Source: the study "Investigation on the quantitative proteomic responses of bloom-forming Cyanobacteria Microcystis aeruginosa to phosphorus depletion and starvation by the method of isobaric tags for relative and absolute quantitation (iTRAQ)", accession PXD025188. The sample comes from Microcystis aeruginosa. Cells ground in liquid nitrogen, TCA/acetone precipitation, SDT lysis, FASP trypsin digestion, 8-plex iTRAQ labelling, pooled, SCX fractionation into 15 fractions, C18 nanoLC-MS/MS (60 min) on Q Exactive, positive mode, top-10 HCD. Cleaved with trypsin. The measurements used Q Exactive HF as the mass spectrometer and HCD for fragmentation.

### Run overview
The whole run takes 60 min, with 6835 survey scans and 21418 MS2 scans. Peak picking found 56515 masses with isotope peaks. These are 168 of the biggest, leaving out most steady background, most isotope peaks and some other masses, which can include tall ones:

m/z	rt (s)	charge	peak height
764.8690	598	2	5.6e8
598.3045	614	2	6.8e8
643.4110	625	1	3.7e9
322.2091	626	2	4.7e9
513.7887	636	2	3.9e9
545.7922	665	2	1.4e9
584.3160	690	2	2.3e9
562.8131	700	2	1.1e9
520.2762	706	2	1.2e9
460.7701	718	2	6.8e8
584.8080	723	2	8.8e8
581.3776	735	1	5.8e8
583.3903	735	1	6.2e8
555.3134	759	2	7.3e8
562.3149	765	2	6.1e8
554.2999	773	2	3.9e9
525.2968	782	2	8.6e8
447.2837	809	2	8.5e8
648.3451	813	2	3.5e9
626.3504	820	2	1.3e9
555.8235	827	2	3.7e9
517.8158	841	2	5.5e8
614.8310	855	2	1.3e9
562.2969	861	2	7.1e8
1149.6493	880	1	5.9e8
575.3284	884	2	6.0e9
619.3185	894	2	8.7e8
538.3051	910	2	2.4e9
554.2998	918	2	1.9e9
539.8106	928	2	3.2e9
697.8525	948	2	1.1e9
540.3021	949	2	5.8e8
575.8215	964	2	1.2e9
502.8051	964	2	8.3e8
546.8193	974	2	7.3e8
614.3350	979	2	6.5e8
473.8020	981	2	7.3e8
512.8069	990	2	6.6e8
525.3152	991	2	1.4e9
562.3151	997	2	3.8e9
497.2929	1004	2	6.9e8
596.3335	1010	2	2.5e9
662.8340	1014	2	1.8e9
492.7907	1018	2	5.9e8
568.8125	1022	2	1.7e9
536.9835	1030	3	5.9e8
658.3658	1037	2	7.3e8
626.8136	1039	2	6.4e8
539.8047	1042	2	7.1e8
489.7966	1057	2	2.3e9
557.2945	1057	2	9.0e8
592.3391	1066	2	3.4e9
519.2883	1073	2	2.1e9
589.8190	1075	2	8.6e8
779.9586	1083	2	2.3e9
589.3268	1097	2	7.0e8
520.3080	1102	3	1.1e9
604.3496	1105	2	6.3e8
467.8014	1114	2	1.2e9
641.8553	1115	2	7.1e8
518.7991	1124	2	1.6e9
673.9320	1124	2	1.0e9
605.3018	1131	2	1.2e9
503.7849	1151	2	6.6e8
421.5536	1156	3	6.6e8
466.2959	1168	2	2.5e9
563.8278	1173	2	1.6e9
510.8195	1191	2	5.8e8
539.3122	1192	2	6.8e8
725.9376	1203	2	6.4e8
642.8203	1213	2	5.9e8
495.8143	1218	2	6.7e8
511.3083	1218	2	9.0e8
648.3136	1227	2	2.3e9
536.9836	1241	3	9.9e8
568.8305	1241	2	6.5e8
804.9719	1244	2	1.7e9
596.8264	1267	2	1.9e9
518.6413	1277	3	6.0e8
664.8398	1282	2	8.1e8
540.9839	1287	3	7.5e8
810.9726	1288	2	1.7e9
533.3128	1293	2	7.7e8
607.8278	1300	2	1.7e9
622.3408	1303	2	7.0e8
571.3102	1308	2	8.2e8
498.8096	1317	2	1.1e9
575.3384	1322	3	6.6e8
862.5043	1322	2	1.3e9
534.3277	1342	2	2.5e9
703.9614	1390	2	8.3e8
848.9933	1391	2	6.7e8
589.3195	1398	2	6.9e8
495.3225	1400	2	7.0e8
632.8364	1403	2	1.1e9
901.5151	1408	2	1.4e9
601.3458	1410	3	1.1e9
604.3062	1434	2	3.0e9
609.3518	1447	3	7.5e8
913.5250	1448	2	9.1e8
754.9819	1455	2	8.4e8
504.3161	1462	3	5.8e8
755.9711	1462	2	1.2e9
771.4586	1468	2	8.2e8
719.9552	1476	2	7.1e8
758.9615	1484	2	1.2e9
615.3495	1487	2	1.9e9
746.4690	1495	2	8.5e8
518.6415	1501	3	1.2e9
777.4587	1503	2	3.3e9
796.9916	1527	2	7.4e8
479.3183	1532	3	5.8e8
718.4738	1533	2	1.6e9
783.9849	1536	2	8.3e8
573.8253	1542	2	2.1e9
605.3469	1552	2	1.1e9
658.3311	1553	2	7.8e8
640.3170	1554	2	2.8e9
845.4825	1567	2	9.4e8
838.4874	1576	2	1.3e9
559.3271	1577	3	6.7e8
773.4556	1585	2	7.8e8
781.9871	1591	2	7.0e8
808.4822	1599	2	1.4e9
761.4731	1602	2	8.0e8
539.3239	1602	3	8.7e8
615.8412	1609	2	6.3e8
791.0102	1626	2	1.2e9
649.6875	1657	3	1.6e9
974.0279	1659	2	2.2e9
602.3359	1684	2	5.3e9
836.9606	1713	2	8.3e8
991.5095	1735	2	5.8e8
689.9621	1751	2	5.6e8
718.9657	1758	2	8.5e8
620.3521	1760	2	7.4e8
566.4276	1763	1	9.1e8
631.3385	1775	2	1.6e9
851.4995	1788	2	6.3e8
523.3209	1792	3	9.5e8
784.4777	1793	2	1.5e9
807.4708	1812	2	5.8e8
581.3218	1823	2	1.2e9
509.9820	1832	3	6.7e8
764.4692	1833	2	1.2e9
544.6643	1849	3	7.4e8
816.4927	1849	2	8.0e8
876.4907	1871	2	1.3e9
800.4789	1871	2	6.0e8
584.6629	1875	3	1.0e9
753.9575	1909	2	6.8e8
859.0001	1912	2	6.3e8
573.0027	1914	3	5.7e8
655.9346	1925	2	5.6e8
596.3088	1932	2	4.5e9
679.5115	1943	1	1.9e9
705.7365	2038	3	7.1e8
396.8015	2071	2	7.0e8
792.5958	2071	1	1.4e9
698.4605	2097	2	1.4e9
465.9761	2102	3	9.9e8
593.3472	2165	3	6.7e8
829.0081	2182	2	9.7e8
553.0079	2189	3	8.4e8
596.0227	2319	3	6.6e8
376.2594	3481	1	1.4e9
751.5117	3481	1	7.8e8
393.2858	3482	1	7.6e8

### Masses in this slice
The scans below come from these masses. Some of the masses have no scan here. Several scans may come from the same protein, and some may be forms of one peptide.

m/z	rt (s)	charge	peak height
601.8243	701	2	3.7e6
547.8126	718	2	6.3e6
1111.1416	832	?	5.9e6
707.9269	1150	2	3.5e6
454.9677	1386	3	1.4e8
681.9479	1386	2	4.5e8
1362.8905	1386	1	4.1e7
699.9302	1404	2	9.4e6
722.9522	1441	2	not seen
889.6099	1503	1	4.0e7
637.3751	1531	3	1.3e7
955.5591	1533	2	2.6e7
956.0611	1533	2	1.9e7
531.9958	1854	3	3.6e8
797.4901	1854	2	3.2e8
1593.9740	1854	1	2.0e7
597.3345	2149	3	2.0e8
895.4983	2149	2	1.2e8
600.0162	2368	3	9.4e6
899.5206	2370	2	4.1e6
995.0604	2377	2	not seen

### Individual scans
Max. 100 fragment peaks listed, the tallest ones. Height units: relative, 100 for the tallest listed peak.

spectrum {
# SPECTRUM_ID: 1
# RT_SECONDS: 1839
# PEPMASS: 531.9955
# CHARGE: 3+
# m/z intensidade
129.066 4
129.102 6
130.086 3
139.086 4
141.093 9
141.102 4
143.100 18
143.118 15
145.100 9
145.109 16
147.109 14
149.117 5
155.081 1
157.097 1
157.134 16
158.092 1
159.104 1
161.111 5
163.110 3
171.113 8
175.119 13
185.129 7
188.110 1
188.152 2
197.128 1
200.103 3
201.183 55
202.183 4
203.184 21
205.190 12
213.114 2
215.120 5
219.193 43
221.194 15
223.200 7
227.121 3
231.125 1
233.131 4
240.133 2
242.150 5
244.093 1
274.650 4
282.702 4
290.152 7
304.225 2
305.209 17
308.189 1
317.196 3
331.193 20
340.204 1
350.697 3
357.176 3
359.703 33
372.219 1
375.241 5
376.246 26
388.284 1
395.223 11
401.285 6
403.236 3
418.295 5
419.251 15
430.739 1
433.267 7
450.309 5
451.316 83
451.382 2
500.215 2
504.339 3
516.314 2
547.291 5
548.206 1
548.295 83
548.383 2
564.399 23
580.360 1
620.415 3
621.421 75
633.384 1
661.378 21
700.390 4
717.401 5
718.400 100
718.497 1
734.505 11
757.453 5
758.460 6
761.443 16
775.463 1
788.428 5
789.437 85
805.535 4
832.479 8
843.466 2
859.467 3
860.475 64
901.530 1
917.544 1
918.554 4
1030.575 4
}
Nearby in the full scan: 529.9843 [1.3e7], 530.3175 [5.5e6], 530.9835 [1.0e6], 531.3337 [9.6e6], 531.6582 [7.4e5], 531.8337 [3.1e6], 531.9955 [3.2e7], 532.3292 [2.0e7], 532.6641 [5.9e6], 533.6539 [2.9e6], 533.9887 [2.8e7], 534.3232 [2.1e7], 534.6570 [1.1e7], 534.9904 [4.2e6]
Peak annotations: [(718.400, "b5"), (789.437, "b6"), (451.316, "y1"), (548.295, "b3"), (621.421, "y3"), (860.475, "b7"), (376.246, "b1"), (564.399, "y2"), (661.378, "b4"), (305.209, "tag ion"), (157.134, "internal AI-CO"), (761.443, "a6"), (143.118, "internal LG-CO"), (734.505, "y4"), (171.113, "internal LG"), (832.479, "a7"), (433.267, "b2"), (185.129, "internal AI"), (242.150, "internal LGA"), (282.702, "y2++"), (1030.575, "b9"), (700.390, "b5-H2O"), (129.066, "internal GA"), (805.535, "y5"), (200.103, "internal GAA"), (357.176, "internal DLGA"), (633.384, "a4")]
First choice: [iTRAQ8plex]-AGDLGAAIGLK[iTRAQ8plex], confident, 99%

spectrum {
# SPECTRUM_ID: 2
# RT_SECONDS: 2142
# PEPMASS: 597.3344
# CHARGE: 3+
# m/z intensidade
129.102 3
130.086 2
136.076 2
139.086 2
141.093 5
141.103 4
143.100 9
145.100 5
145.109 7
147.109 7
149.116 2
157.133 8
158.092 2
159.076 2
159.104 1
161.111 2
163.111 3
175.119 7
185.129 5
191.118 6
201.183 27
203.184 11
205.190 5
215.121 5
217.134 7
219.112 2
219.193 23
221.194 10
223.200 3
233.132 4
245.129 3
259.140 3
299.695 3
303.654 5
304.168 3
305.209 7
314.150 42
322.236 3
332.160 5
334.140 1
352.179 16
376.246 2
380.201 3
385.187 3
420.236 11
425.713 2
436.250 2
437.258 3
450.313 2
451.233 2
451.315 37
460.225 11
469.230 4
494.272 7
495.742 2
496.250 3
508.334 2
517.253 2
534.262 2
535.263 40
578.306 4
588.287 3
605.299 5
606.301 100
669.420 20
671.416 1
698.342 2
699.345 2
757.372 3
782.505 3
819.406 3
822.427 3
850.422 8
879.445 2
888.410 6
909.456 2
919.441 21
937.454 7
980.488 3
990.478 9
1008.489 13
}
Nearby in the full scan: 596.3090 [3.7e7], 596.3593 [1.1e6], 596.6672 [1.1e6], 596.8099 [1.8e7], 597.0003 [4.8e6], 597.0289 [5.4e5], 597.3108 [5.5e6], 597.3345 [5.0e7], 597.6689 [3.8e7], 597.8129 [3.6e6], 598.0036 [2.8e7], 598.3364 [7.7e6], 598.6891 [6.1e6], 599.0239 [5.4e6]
Peak annotations: [(606.301, "b3"), (314.150, "internal PFS-H2O"), (535.263, "b2"), (451.315, "y1"), (919.441, "b6-H2O"), (669.420, "y3"), (1008.489, "b7"), (420.236, "b1"), (990.478, "b7-H2O"), (850.422, "b5"), (157.133, "internal AL-CO"), (305.209, "tag ion"), (937.454, "b6"), (217.134, "internal PF-CO"), (191.118, "internal AF-CO"), (332.160, "internal PFS"), (185.129, "internal AL"), (578.306, "a3"), (822.427, "a5"), (782.505, "y4"), (588.287, "b3-H2O"), (245.129, "internal PF"), (980.488, "a7"), (299.695, "y2++"), (517.253, "b2-H2O"), (219.112, "internal AF"), (159.076, "internal SA"), (909.456, "a6")]
First choice: [iTRAQ8plex]-DDAPFSALAFK[iTRAQ8plex], confident, 99%

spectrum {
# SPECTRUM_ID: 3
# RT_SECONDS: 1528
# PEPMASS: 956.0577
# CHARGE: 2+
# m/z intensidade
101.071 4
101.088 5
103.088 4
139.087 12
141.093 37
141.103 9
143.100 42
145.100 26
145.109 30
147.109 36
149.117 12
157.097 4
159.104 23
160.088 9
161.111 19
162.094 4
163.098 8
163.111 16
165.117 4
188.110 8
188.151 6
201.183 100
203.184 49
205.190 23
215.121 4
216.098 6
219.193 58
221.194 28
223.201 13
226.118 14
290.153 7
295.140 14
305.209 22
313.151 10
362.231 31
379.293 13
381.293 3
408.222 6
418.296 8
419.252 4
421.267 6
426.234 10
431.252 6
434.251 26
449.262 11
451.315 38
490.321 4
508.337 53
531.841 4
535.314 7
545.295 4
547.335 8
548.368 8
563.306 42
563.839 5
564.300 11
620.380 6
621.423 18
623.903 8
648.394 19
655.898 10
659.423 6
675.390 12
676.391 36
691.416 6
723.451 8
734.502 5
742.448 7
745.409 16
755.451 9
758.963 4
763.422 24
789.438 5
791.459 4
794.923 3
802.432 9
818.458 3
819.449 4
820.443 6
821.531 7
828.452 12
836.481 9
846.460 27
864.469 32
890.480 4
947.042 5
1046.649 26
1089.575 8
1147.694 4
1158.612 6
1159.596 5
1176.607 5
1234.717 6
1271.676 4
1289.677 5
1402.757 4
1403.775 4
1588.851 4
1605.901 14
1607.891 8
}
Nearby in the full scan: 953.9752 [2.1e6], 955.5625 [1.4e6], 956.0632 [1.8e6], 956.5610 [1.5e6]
Peak annotations: [(508.337, "y2"), (563.306, "b3"), (451.315, "y1"), (676.391, "b4"), (864.469, "b6"), (362.231, "b1"), (846.460, "b6-H2O"), (1046.649, "y7"), (763.422, "b5"), (305.209, "tag ion"), (648.394, "a4"), (621.423, "y3"), (745.409, "b5-H2O"), (449.262, "b2"), (426.234, "internal PQSL"), (1089.575, "b8"), (821.531, "y5"), (535.314, "a3"), (1158.612, "b9-H2O"), (1234.717, "y9"), (431.252, "b2-H2O"), (421.267, "a2"), (1289.677, "b10"), (947.042, "precursor-NH3++"), (1176.607, "b9"), (1159.596, "b9-NH3"), (734.502, "y4"), (101.071, "imm Q"), (1147.694, "y8"), (545.295, "b3-H2O"), (1402.757, "b11"), (1271.676, "b10-H2O"), (490.321, "y2-H2O")]
First choice: [iTRAQ8plex]-GSNLSTPQSLIGK[iTRAQ8plex] at M+1, confident, 99%

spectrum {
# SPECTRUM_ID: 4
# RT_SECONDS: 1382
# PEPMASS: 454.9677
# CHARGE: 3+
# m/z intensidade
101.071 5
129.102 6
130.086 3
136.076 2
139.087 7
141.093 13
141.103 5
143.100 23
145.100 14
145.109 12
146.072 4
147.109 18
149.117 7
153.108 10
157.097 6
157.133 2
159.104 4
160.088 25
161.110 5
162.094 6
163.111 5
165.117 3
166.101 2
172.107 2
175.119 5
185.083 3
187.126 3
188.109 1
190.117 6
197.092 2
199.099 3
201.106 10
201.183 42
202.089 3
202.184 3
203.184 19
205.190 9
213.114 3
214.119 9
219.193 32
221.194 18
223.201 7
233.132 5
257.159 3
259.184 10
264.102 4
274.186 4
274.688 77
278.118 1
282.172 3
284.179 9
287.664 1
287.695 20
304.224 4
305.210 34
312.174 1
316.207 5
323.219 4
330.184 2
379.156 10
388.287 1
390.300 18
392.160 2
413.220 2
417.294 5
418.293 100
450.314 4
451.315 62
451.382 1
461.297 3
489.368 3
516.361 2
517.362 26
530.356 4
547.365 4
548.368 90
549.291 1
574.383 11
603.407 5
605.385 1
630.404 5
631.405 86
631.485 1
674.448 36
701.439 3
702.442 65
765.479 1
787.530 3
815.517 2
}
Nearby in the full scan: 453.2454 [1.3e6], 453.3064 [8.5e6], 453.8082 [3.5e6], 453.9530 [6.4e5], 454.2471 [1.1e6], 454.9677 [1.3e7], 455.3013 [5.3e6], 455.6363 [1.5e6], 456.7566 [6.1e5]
Peak annotations: [(418.293, "b1"), (548.368, "y2"), (631.405, "b4"), (274.688, "y2++"), (702.442, "b5"), (451.315, "y1"), (674.448, "a5"), (305.210, "tag ion"), (517.362, "b2"), (390.300, "a1"), (574.383, "b3"), (214.119, "internal VGG"), (157.097, "internal VG"), (129.102, "internal VG-CO"), (603.407, "a4"), (530.356, "y2-H2O"), (489.368, "a2"), (787.530, "a6"), (815.517, "b6")]
First choice: [iTRAQ8plex]-IVGGAIPK[iTRAQ8plex], confident, 99%

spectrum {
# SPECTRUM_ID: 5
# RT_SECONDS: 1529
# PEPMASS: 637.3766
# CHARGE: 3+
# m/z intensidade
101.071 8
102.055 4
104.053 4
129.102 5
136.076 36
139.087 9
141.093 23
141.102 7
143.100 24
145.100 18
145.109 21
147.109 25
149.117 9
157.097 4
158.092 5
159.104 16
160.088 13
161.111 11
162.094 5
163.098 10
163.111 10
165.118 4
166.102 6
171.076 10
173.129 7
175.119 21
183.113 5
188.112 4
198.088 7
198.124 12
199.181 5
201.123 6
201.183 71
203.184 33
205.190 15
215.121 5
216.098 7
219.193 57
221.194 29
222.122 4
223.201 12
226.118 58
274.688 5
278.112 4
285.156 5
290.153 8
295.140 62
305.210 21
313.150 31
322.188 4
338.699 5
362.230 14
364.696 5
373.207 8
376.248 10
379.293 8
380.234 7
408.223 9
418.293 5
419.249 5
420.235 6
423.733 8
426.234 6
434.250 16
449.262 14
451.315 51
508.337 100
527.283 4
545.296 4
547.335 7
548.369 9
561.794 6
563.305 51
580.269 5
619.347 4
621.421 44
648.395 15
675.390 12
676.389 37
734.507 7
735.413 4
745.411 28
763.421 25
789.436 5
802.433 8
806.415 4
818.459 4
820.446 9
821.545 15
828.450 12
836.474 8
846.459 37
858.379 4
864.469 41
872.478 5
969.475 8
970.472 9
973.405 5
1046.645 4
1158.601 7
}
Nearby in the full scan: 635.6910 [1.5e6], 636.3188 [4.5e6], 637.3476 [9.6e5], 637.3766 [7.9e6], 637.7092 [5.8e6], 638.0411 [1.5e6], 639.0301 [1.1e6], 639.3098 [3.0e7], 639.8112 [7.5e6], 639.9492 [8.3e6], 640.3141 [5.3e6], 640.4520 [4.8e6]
Peak annotations: [(508.337, "y2"), (295.140, "internal PQS-H2O"), (451.315, "y1"), (563.305, "b3"), (621.421, "y3"), (864.469, "b6"), (676.389, "b4"), (846.459, "b6-H2O"), (313.150, "internal PQS"), (745.411, "b5-H2O"), (763.421, "b5"), (305.210, "tag ion"), (648.395, "a4"), (449.262, "b2"), (362.230, "b1"), (101.071, "imm Q"), (836.474, "a6"), (1158.601, "b9-H2O"), (734.507, "y4"), (426.234, "internal PQSL"), (545.296, "b3-H2O"), (1046.645, "y7")]
First choice: [iTRAQ8plex]-GSNLSTPQSLIGK[iTRAQ8plex], confident, 99%

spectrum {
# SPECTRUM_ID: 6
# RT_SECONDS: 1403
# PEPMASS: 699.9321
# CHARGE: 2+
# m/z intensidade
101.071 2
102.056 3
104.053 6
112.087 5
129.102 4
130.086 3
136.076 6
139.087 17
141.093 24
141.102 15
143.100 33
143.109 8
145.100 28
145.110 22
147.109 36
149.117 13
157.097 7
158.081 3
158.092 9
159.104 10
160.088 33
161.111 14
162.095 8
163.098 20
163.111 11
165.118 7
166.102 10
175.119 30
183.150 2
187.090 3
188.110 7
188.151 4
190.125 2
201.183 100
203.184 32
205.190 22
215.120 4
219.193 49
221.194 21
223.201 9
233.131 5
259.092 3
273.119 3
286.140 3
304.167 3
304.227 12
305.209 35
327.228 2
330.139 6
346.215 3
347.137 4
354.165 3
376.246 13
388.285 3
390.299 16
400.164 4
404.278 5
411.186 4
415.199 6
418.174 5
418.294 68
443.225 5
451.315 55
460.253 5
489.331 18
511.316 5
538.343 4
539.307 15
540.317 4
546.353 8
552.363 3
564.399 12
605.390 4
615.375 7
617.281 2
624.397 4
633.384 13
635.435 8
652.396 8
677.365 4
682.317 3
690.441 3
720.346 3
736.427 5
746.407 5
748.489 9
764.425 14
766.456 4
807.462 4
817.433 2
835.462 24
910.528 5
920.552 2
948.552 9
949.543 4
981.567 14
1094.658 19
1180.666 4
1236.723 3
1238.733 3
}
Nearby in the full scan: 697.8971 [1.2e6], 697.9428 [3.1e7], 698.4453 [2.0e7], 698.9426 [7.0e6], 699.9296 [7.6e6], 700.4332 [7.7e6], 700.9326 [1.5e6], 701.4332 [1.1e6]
Peak annotations: [(418.294, "b1"), (451.315, "y1"), (305.209, "tag ion"), (835.462, "b6"), (489.331, "b2"), (390.299, "a1"), (764.425, "b5"), (981.567, "y7"), (633.384, "b4"), (564.399, "y2"), (948.552, "b7"), (546.353, "b3"), (635.435, "y3"), (615.375, "b4-H2O"), (104.053, "imm M"), (910.528, "y6"), (746.407, "b5-H2O"), (736.427, "a5"), (605.390, "a4"), (347.137, "internal AGSM"), (807.462, "a6"), (920.552, "a7")]
First choice: [iTRAQ8plex]-IAGSMAIK[iTRAQ8plex], confident, 99%

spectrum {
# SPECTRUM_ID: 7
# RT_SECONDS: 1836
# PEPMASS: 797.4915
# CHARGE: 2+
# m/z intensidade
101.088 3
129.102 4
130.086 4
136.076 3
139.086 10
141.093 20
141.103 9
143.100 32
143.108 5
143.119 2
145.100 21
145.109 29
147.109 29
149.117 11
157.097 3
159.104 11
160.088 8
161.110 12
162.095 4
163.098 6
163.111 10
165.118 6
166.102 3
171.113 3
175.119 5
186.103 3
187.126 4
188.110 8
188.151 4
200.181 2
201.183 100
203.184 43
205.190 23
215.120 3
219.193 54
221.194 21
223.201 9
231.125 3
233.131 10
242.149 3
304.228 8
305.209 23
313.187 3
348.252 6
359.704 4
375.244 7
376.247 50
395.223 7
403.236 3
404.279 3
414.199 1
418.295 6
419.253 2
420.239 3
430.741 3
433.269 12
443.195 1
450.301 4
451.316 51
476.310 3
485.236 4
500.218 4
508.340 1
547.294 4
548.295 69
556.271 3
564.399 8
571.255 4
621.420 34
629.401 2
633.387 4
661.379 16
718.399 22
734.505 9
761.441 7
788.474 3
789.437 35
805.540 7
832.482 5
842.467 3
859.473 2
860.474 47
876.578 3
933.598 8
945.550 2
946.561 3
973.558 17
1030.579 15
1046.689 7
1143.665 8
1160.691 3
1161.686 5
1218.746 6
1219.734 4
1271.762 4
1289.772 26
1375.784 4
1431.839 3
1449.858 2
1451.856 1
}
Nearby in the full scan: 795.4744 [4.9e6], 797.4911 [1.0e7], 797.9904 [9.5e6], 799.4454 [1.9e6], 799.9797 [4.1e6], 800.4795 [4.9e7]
The same neutral mass as scan 1, in a different charge state and at about the same time. Shared peaks include scan 1's b6, b7, b9, y1, y2, y3, y4 and y5.
Peak annotations: [(548.295, "b3"), (451.316, "y1"), (376.247, "b1"), (860.474, "b7"), (789.437, "b6"), (621.420, "y3"), (305.209, "tag ion"), (718.399, "b5"), (973.558, "b8"), (661.379, "b4"), (1030.579, "b9"), (433.269, "b2"), (734.505, "y4"), (933.598, "y7"), (1143.665, "b10"), (564.399, "y2"), (1046.689, "y8"), (805.540, "y5"), (761.441, "a6"), (348.252, "a1"), (832.482, "a7"), (633.387, "a4"), (242.149, "internal LGA"), (313.187, "internal LGAA"), (842.467, "b7-H2O"), (876.578, "y6")]
First choice: [iTRAQ8plex]-AGDLGAAIGLK[iTRAQ8plex], confident, 99%

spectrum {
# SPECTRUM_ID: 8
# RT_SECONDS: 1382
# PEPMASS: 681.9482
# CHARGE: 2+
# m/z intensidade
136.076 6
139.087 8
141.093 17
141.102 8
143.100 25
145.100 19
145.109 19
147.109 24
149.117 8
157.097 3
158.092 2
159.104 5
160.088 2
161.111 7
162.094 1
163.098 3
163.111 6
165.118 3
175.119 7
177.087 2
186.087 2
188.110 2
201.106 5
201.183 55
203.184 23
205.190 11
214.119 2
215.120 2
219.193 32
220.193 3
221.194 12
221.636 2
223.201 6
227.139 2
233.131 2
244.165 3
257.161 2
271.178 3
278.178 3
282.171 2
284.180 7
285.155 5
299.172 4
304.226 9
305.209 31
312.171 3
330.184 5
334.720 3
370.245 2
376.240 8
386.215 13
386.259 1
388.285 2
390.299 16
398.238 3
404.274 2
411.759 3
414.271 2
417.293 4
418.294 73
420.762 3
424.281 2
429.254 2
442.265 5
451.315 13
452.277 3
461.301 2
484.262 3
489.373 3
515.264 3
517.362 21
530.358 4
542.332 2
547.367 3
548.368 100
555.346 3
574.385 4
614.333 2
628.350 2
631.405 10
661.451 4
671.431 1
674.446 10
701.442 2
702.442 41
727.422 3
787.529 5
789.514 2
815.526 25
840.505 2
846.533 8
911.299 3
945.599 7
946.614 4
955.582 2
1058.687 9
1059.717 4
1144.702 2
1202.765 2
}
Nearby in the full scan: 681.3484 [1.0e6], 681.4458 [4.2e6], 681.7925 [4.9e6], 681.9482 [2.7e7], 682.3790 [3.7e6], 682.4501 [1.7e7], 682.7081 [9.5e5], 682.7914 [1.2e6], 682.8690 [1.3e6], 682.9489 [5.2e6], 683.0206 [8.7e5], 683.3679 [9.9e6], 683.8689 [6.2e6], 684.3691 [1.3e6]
Same neutral mass as scan 4, in a different charge state and at about the same time. Shared peaks include scan 4's b1, b2, b3, b4, b5, b6, y1 and y2.
Peak annotations: [(548.368, "y2"), (418.294, "b1"), (702.442, "b5"), (305.209, "tag ion"), (815.526, "b6"), (517.362, "b2"), (390.299, "a1"), (451.315, "y1"), (631.405, "b4"), (674.446, "a5"), (846.533, "y6"), (945.599, "y7"), (787.529, "a6"), (285.155, "internal VGGA"), (574.385, "b3"), (299.172, "internal GGAI"), (530.358, "y2-H2O"), (661.451, "y3"), (489.373, "a2"), (789.514, "y5"), (186.087, "internal GGA"), (214.119, "internal VGG")]
First choice: [iTRAQ8plex]-IVGGAIPK[iTRAQ8plex], confident, 99%

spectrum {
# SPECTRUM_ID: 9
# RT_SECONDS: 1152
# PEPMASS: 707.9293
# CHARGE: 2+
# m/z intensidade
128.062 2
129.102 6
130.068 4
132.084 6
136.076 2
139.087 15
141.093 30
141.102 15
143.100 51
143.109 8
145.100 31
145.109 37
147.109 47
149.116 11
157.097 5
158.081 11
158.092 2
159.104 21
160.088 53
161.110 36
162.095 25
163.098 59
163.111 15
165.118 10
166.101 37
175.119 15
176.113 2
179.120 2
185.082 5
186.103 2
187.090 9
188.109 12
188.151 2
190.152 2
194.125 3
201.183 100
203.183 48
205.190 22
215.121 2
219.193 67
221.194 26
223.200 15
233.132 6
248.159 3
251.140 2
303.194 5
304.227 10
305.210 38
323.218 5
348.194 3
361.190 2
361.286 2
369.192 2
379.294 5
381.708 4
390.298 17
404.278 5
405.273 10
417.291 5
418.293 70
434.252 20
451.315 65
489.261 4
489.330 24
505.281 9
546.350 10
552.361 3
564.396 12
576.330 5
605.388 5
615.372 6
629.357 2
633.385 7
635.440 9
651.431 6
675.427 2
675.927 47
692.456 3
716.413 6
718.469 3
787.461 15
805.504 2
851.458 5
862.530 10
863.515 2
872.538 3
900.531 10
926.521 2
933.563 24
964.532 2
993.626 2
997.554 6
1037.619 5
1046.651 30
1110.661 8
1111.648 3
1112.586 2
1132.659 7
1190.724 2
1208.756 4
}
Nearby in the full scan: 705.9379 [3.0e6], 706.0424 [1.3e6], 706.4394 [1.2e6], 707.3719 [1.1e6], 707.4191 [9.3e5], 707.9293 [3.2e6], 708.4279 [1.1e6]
Compared with scan 6, the neutral mass is about 15.99 Da heavier. Recurring here: scan 6's b1, b2, b3, b4, y1, y2 and y3. Moved by the same mass: scan 6's b6 to 851.458, b7 to 964.532, y6 to 926.521, y7 to 997.554.
Peak annotations: [(418.293, "b1"), (451.315, "y1"), (675.927, "precursor-CH4SO++"), (305.210, "tag ion"), (489.330, "b2"), (933.563, "y7-CH4SO"), (390.298, "a1"), (564.396, "y2"), (546.350, "b3"), (635.440, "y3"), (633.385, "b4"), (615.372, "b4-H2O"), (716.413, "b5-CH4SO"), (997.554, "y7"), (851.458, "b6"), (605.388, "a4"), (718.469, "y4-CH4SO"), (964.532, "b7"), (805.504, "y5-CH4SO"), (926.521, "y6")]
First choice: [iTRAQ8plex]-IAGSM[Oxidation]AIK[iTRAQ8plex], confident, 99%

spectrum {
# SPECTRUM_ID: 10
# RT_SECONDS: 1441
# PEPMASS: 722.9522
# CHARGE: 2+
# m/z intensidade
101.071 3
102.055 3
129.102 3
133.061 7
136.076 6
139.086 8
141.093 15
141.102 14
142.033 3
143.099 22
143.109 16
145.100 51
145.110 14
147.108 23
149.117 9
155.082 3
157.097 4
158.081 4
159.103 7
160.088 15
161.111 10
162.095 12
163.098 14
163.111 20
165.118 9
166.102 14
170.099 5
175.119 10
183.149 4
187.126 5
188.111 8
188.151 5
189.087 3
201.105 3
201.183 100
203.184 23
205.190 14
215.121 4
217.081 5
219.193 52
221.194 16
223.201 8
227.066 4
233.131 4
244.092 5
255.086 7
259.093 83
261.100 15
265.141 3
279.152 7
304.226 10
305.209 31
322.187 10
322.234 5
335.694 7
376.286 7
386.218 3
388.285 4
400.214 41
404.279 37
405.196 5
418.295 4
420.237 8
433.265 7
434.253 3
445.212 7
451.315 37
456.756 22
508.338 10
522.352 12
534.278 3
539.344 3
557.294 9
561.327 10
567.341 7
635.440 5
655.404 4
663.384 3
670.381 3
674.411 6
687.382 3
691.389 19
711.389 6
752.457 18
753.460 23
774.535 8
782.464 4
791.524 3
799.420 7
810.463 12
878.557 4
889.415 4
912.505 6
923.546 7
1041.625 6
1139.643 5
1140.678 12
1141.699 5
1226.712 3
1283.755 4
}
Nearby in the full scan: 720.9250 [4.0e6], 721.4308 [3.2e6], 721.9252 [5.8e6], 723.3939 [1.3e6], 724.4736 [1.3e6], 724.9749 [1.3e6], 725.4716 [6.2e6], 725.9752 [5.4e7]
Peak annotations: [(404.279, "b1"), (451.315, "y1"), (305.209, "tag ion"), (522.352, "y2"), (810.463, "b5"), (567.341, "b2"), (923.546, "b6"), (376.286, "a1"), (711.389, "b4"), (136.076, "imm Y"), (1041.625, "y7"), (635.440, "y3"), (782.464, "a5"), (878.557, "y6"), (539.344, "a2"), (791.524, "y5")]
First choice: [iTRAQ8plex]-VYSGVLAK[iTRAQ8plex], probable, 90%

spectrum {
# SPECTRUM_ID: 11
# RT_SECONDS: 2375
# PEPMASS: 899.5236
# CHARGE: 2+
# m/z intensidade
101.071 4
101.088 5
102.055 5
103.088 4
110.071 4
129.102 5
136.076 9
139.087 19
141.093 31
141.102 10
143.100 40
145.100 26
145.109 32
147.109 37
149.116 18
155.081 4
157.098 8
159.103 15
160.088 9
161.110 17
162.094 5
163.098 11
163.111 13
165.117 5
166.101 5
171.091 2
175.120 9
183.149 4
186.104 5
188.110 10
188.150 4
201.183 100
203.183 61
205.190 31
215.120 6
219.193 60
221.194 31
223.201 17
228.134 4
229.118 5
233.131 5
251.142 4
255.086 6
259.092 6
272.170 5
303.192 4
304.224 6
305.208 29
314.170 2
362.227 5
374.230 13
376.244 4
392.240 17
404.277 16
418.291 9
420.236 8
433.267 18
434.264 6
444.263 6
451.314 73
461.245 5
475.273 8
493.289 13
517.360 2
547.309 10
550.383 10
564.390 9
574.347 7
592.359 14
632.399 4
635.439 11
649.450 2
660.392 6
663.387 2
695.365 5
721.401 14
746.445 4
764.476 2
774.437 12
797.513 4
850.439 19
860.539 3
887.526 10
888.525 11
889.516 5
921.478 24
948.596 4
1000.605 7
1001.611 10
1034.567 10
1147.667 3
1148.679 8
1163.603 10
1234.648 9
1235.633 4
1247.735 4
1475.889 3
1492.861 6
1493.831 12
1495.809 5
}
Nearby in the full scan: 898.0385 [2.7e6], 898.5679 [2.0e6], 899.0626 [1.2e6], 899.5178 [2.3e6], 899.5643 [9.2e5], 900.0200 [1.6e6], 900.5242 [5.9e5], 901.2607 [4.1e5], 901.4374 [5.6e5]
Peak annotations: [(451.314, "y1"), (305.208, "tag ion"), (921.478, "b6"), (850.439, "b5"), (392.240, "b1"), (721.401, "b4"), (592.359, "b3"), (493.289, "b2"), (635.439, "y3"), (1034.567, "b7"), (1163.603, "b8"), (564.390, "y2"), (1234.648, "b9"), (475.273, "b2-H2O"), (574.347, "b3-H2O"), (102.055, "imm E"), (948.596, "y6"), (860.539, "y5-NH3"), (764.476, "y4")]
First choice: [iTRAQ8plex]-STVEEAIEALK[iTRAQ8plex], confident, 99%

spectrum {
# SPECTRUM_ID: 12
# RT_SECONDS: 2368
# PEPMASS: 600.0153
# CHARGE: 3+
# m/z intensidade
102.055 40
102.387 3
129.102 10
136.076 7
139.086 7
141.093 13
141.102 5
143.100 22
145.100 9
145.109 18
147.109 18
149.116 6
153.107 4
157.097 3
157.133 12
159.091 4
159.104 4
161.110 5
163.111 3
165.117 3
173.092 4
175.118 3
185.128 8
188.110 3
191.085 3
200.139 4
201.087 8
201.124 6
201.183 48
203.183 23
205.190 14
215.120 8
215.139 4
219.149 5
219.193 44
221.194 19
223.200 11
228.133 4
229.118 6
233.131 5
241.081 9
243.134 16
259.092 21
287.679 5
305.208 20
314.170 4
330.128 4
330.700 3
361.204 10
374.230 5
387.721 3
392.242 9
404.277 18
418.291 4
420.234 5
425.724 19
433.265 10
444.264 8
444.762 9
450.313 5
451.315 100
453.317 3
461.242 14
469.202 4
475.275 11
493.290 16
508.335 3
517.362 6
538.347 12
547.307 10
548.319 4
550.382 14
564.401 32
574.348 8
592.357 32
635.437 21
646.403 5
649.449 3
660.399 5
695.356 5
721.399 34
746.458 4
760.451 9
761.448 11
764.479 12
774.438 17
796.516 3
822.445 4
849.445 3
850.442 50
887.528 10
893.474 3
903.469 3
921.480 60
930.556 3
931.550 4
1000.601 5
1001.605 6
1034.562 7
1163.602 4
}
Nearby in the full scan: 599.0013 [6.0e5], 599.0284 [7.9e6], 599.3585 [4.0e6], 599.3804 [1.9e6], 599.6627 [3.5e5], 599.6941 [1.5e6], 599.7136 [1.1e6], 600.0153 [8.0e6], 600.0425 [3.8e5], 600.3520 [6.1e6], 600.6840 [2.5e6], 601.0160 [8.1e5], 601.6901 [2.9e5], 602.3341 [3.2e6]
Same neutral mass as scan 11, in a different charge state and at about the same time. Recurring here: scan 11's b5, b6, b7, b8, y1, y2, y3 and y4.
Peak annotations: [(451.315, "y1"), (921.480, "b6"), (850.442, "b5"), (102.055, "imm E"), (721.399, "b4"), (564.401, "y2"), (592.357, "b3"), (635.437, "y3"), (305.208, "tag ion"), (493.290, "b2"), (764.479, "y4"), (475.275, "b2-H2O"), (392.242, "b1"), (574.348, "b3-H2O"), (1034.562, "b7"), (374.230, "y4-NH3++"), (822.445, "a5"), (314.170, "internal EAI"), (330.128, "internal EEA"), (1163.602, "b8"), (903.469, "b6-H2O")]
First choice: [iTRAQ8plex]-STVEEAIEALK[iTRAQ8plex], confident, 99%

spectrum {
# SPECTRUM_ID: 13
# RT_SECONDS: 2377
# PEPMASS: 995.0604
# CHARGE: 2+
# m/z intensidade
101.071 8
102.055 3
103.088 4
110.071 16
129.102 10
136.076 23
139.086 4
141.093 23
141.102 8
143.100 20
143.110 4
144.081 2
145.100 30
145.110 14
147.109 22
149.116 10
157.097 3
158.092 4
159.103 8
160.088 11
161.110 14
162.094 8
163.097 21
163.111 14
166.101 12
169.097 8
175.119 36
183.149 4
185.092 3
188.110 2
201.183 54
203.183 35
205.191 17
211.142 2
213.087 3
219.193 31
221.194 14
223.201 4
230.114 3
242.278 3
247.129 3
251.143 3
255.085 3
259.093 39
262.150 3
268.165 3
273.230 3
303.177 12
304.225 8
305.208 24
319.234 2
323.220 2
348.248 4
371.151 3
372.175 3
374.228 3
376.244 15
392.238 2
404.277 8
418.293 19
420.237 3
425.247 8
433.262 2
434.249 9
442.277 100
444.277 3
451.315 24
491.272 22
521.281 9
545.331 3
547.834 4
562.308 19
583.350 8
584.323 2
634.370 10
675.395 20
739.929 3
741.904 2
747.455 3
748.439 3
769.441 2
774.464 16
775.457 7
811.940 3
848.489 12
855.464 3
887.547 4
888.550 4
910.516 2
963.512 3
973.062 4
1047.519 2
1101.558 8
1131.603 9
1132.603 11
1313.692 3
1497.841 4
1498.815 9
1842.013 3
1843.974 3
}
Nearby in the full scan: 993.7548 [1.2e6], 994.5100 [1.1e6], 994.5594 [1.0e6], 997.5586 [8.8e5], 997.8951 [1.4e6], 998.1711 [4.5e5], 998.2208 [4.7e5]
Peak annotations: [(442.277, "y4"), (175.119, "y1"), (491.272, "b2"), (675.395, "b4"), (562.308, "b3"), (774.464, "b5"), (376.244, "b1"), (425.247, "y4-NH3"), (1101.558, "y11"), (888.550, "b6 isotope"), (1497.841, "y15"), (348.248, "a1"), (887.547, "b6"), (158.092, "y1-NH3"), (268.165, "internal LPG")]
First choice: [iTRAQ8plex]-ADAIVLPGVGSFDPAVR at M+1, confident, 99%

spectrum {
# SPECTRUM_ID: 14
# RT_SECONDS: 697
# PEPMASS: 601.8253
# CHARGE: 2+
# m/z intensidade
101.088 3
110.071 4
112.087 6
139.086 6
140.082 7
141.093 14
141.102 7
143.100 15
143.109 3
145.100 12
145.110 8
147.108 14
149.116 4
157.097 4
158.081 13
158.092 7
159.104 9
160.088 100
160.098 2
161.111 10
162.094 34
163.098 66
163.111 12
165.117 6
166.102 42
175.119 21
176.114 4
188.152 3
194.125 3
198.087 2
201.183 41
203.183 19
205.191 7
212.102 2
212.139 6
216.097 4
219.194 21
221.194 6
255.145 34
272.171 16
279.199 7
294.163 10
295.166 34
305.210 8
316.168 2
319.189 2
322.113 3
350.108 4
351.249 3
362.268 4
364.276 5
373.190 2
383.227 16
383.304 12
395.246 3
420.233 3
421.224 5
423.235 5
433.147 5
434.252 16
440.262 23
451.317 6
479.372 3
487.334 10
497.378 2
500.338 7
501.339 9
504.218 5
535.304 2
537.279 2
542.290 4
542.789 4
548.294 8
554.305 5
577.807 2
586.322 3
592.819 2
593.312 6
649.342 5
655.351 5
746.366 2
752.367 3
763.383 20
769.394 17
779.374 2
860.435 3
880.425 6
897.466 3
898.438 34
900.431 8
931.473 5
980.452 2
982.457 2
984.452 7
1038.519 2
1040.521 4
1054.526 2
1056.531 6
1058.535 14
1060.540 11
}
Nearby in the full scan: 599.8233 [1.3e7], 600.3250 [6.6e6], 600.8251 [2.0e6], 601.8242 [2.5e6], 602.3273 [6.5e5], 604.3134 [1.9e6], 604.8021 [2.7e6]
Peak annotations: [(255.145, "y2-NH3"), (440.262, "y4"), (175.119, "y1"), (763.383, "b4"), (769.394, "y7"), (434.252, "b1"), (272.171, "y2"), (305.210, "tag ion"), (548.294, "b2"), (158.092, "y1-NH3"), (593.312, "precursor-NH3++"), (112.087, "imm R-NH3"), (423.235, "y4-NH3"), (554.305, "y5"), (655.351, "y6"), (931.473, "b6"), (649.342, "b3"), (752.367, "y7-NH3"), (860.435, "b5"), (746.366, "b4-NH3"), (537.279, "y5-NH3"), (592.819, "precursor-H2O++")]
First choice: [iTRAQ8plex]-ENTNPAPR, confident, 99%

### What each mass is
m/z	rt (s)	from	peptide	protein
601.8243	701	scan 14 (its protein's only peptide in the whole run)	[iTRAQ8plex]-ENTNPAPR	Probable peptidase (B0JTX5) (rests on one peptide)
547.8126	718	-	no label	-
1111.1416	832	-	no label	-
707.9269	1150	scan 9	[iTRAQ8plex]-IAGSM[Oxidation]AIK[iTRAQ8plex]	fus
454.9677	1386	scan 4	[iTRAQ8plex]-IVGGAIPK[iTRAQ8plex]	fus
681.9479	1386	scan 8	[iTRAQ8plex]-IVGGAIPK[iTRAQ8plex]	fus
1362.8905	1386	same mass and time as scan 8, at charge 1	[iTRAQ8plex]-IVGGAIPK[iTRAQ8plex]	fus
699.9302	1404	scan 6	[iTRAQ8plex]-IAGSMAIK[iTRAQ8plex]	fus
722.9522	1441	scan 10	[iTRAQ8plex]-VYSGVLAK[iTRAQ8plex]	fus
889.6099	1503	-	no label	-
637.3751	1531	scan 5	[iTRAQ8plex]-GSNLSTPQSLIGK[iTRAQ8plex]	Extracellular solute-binding protein (B0JNM2)
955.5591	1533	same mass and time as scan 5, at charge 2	[iTRAQ8plex]-GSNLSTPQSLIGK[iTRAQ8plex]	Extracellular solute-binding protein (B0JNM2)
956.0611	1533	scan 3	[iTRAQ8plex]-GSNLSTPQSLIGK[iTRAQ8plex] at M+1	Extracellular solute-binding protein (B0JNM2)
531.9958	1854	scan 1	[iTRAQ8plex]-AGDLGAAIGLK[iTRAQ8plex]	fus
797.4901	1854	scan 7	[iTRAQ8plex]-AGDLGAAIGLK[iTRAQ8plex]	fus
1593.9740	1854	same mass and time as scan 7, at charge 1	[iTRAQ8plex]-AGDLGAAIGLK[iTRAQ8plex]	fus
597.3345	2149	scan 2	[iTRAQ8plex]-DDAPFSALAFK[iTRAQ8plex]	fus
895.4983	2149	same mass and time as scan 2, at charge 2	[iTRAQ8plex]-DDAPFSALAFK[iTRAQ8plex]	fus
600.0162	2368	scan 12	[iTRAQ8plex]-STVEEAIEALK[iTRAQ8plex]	Extracellular solute-binding protein (B0JNM2)
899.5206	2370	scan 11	[iTRAQ8plex]-STVEEAIEALK[iTRAQ8plex]	Extracellular solute-binding protein (B0JNM2)
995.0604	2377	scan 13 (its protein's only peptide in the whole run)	[iTRAQ8plex]-ADAIVLPGVGSFDPAVR at M+1	hisH (rests on one peptide)

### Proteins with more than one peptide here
- Scans 1, 2, 4, 6, 7, 8, 9 and 10: 5 peptides of Elongation factor G (fus, B0JSE1). These scans cover residues 294-304, 318-325, 359-369, 516-523 and 571-578 of its 682 residues.
- Scans 3, 5, 11 and 12: 2 peptides of Extracellular solute-binding protein (MAE_36300, B0JNM2). These scans cover residues 136-148 and 176-186 of its 299 residues.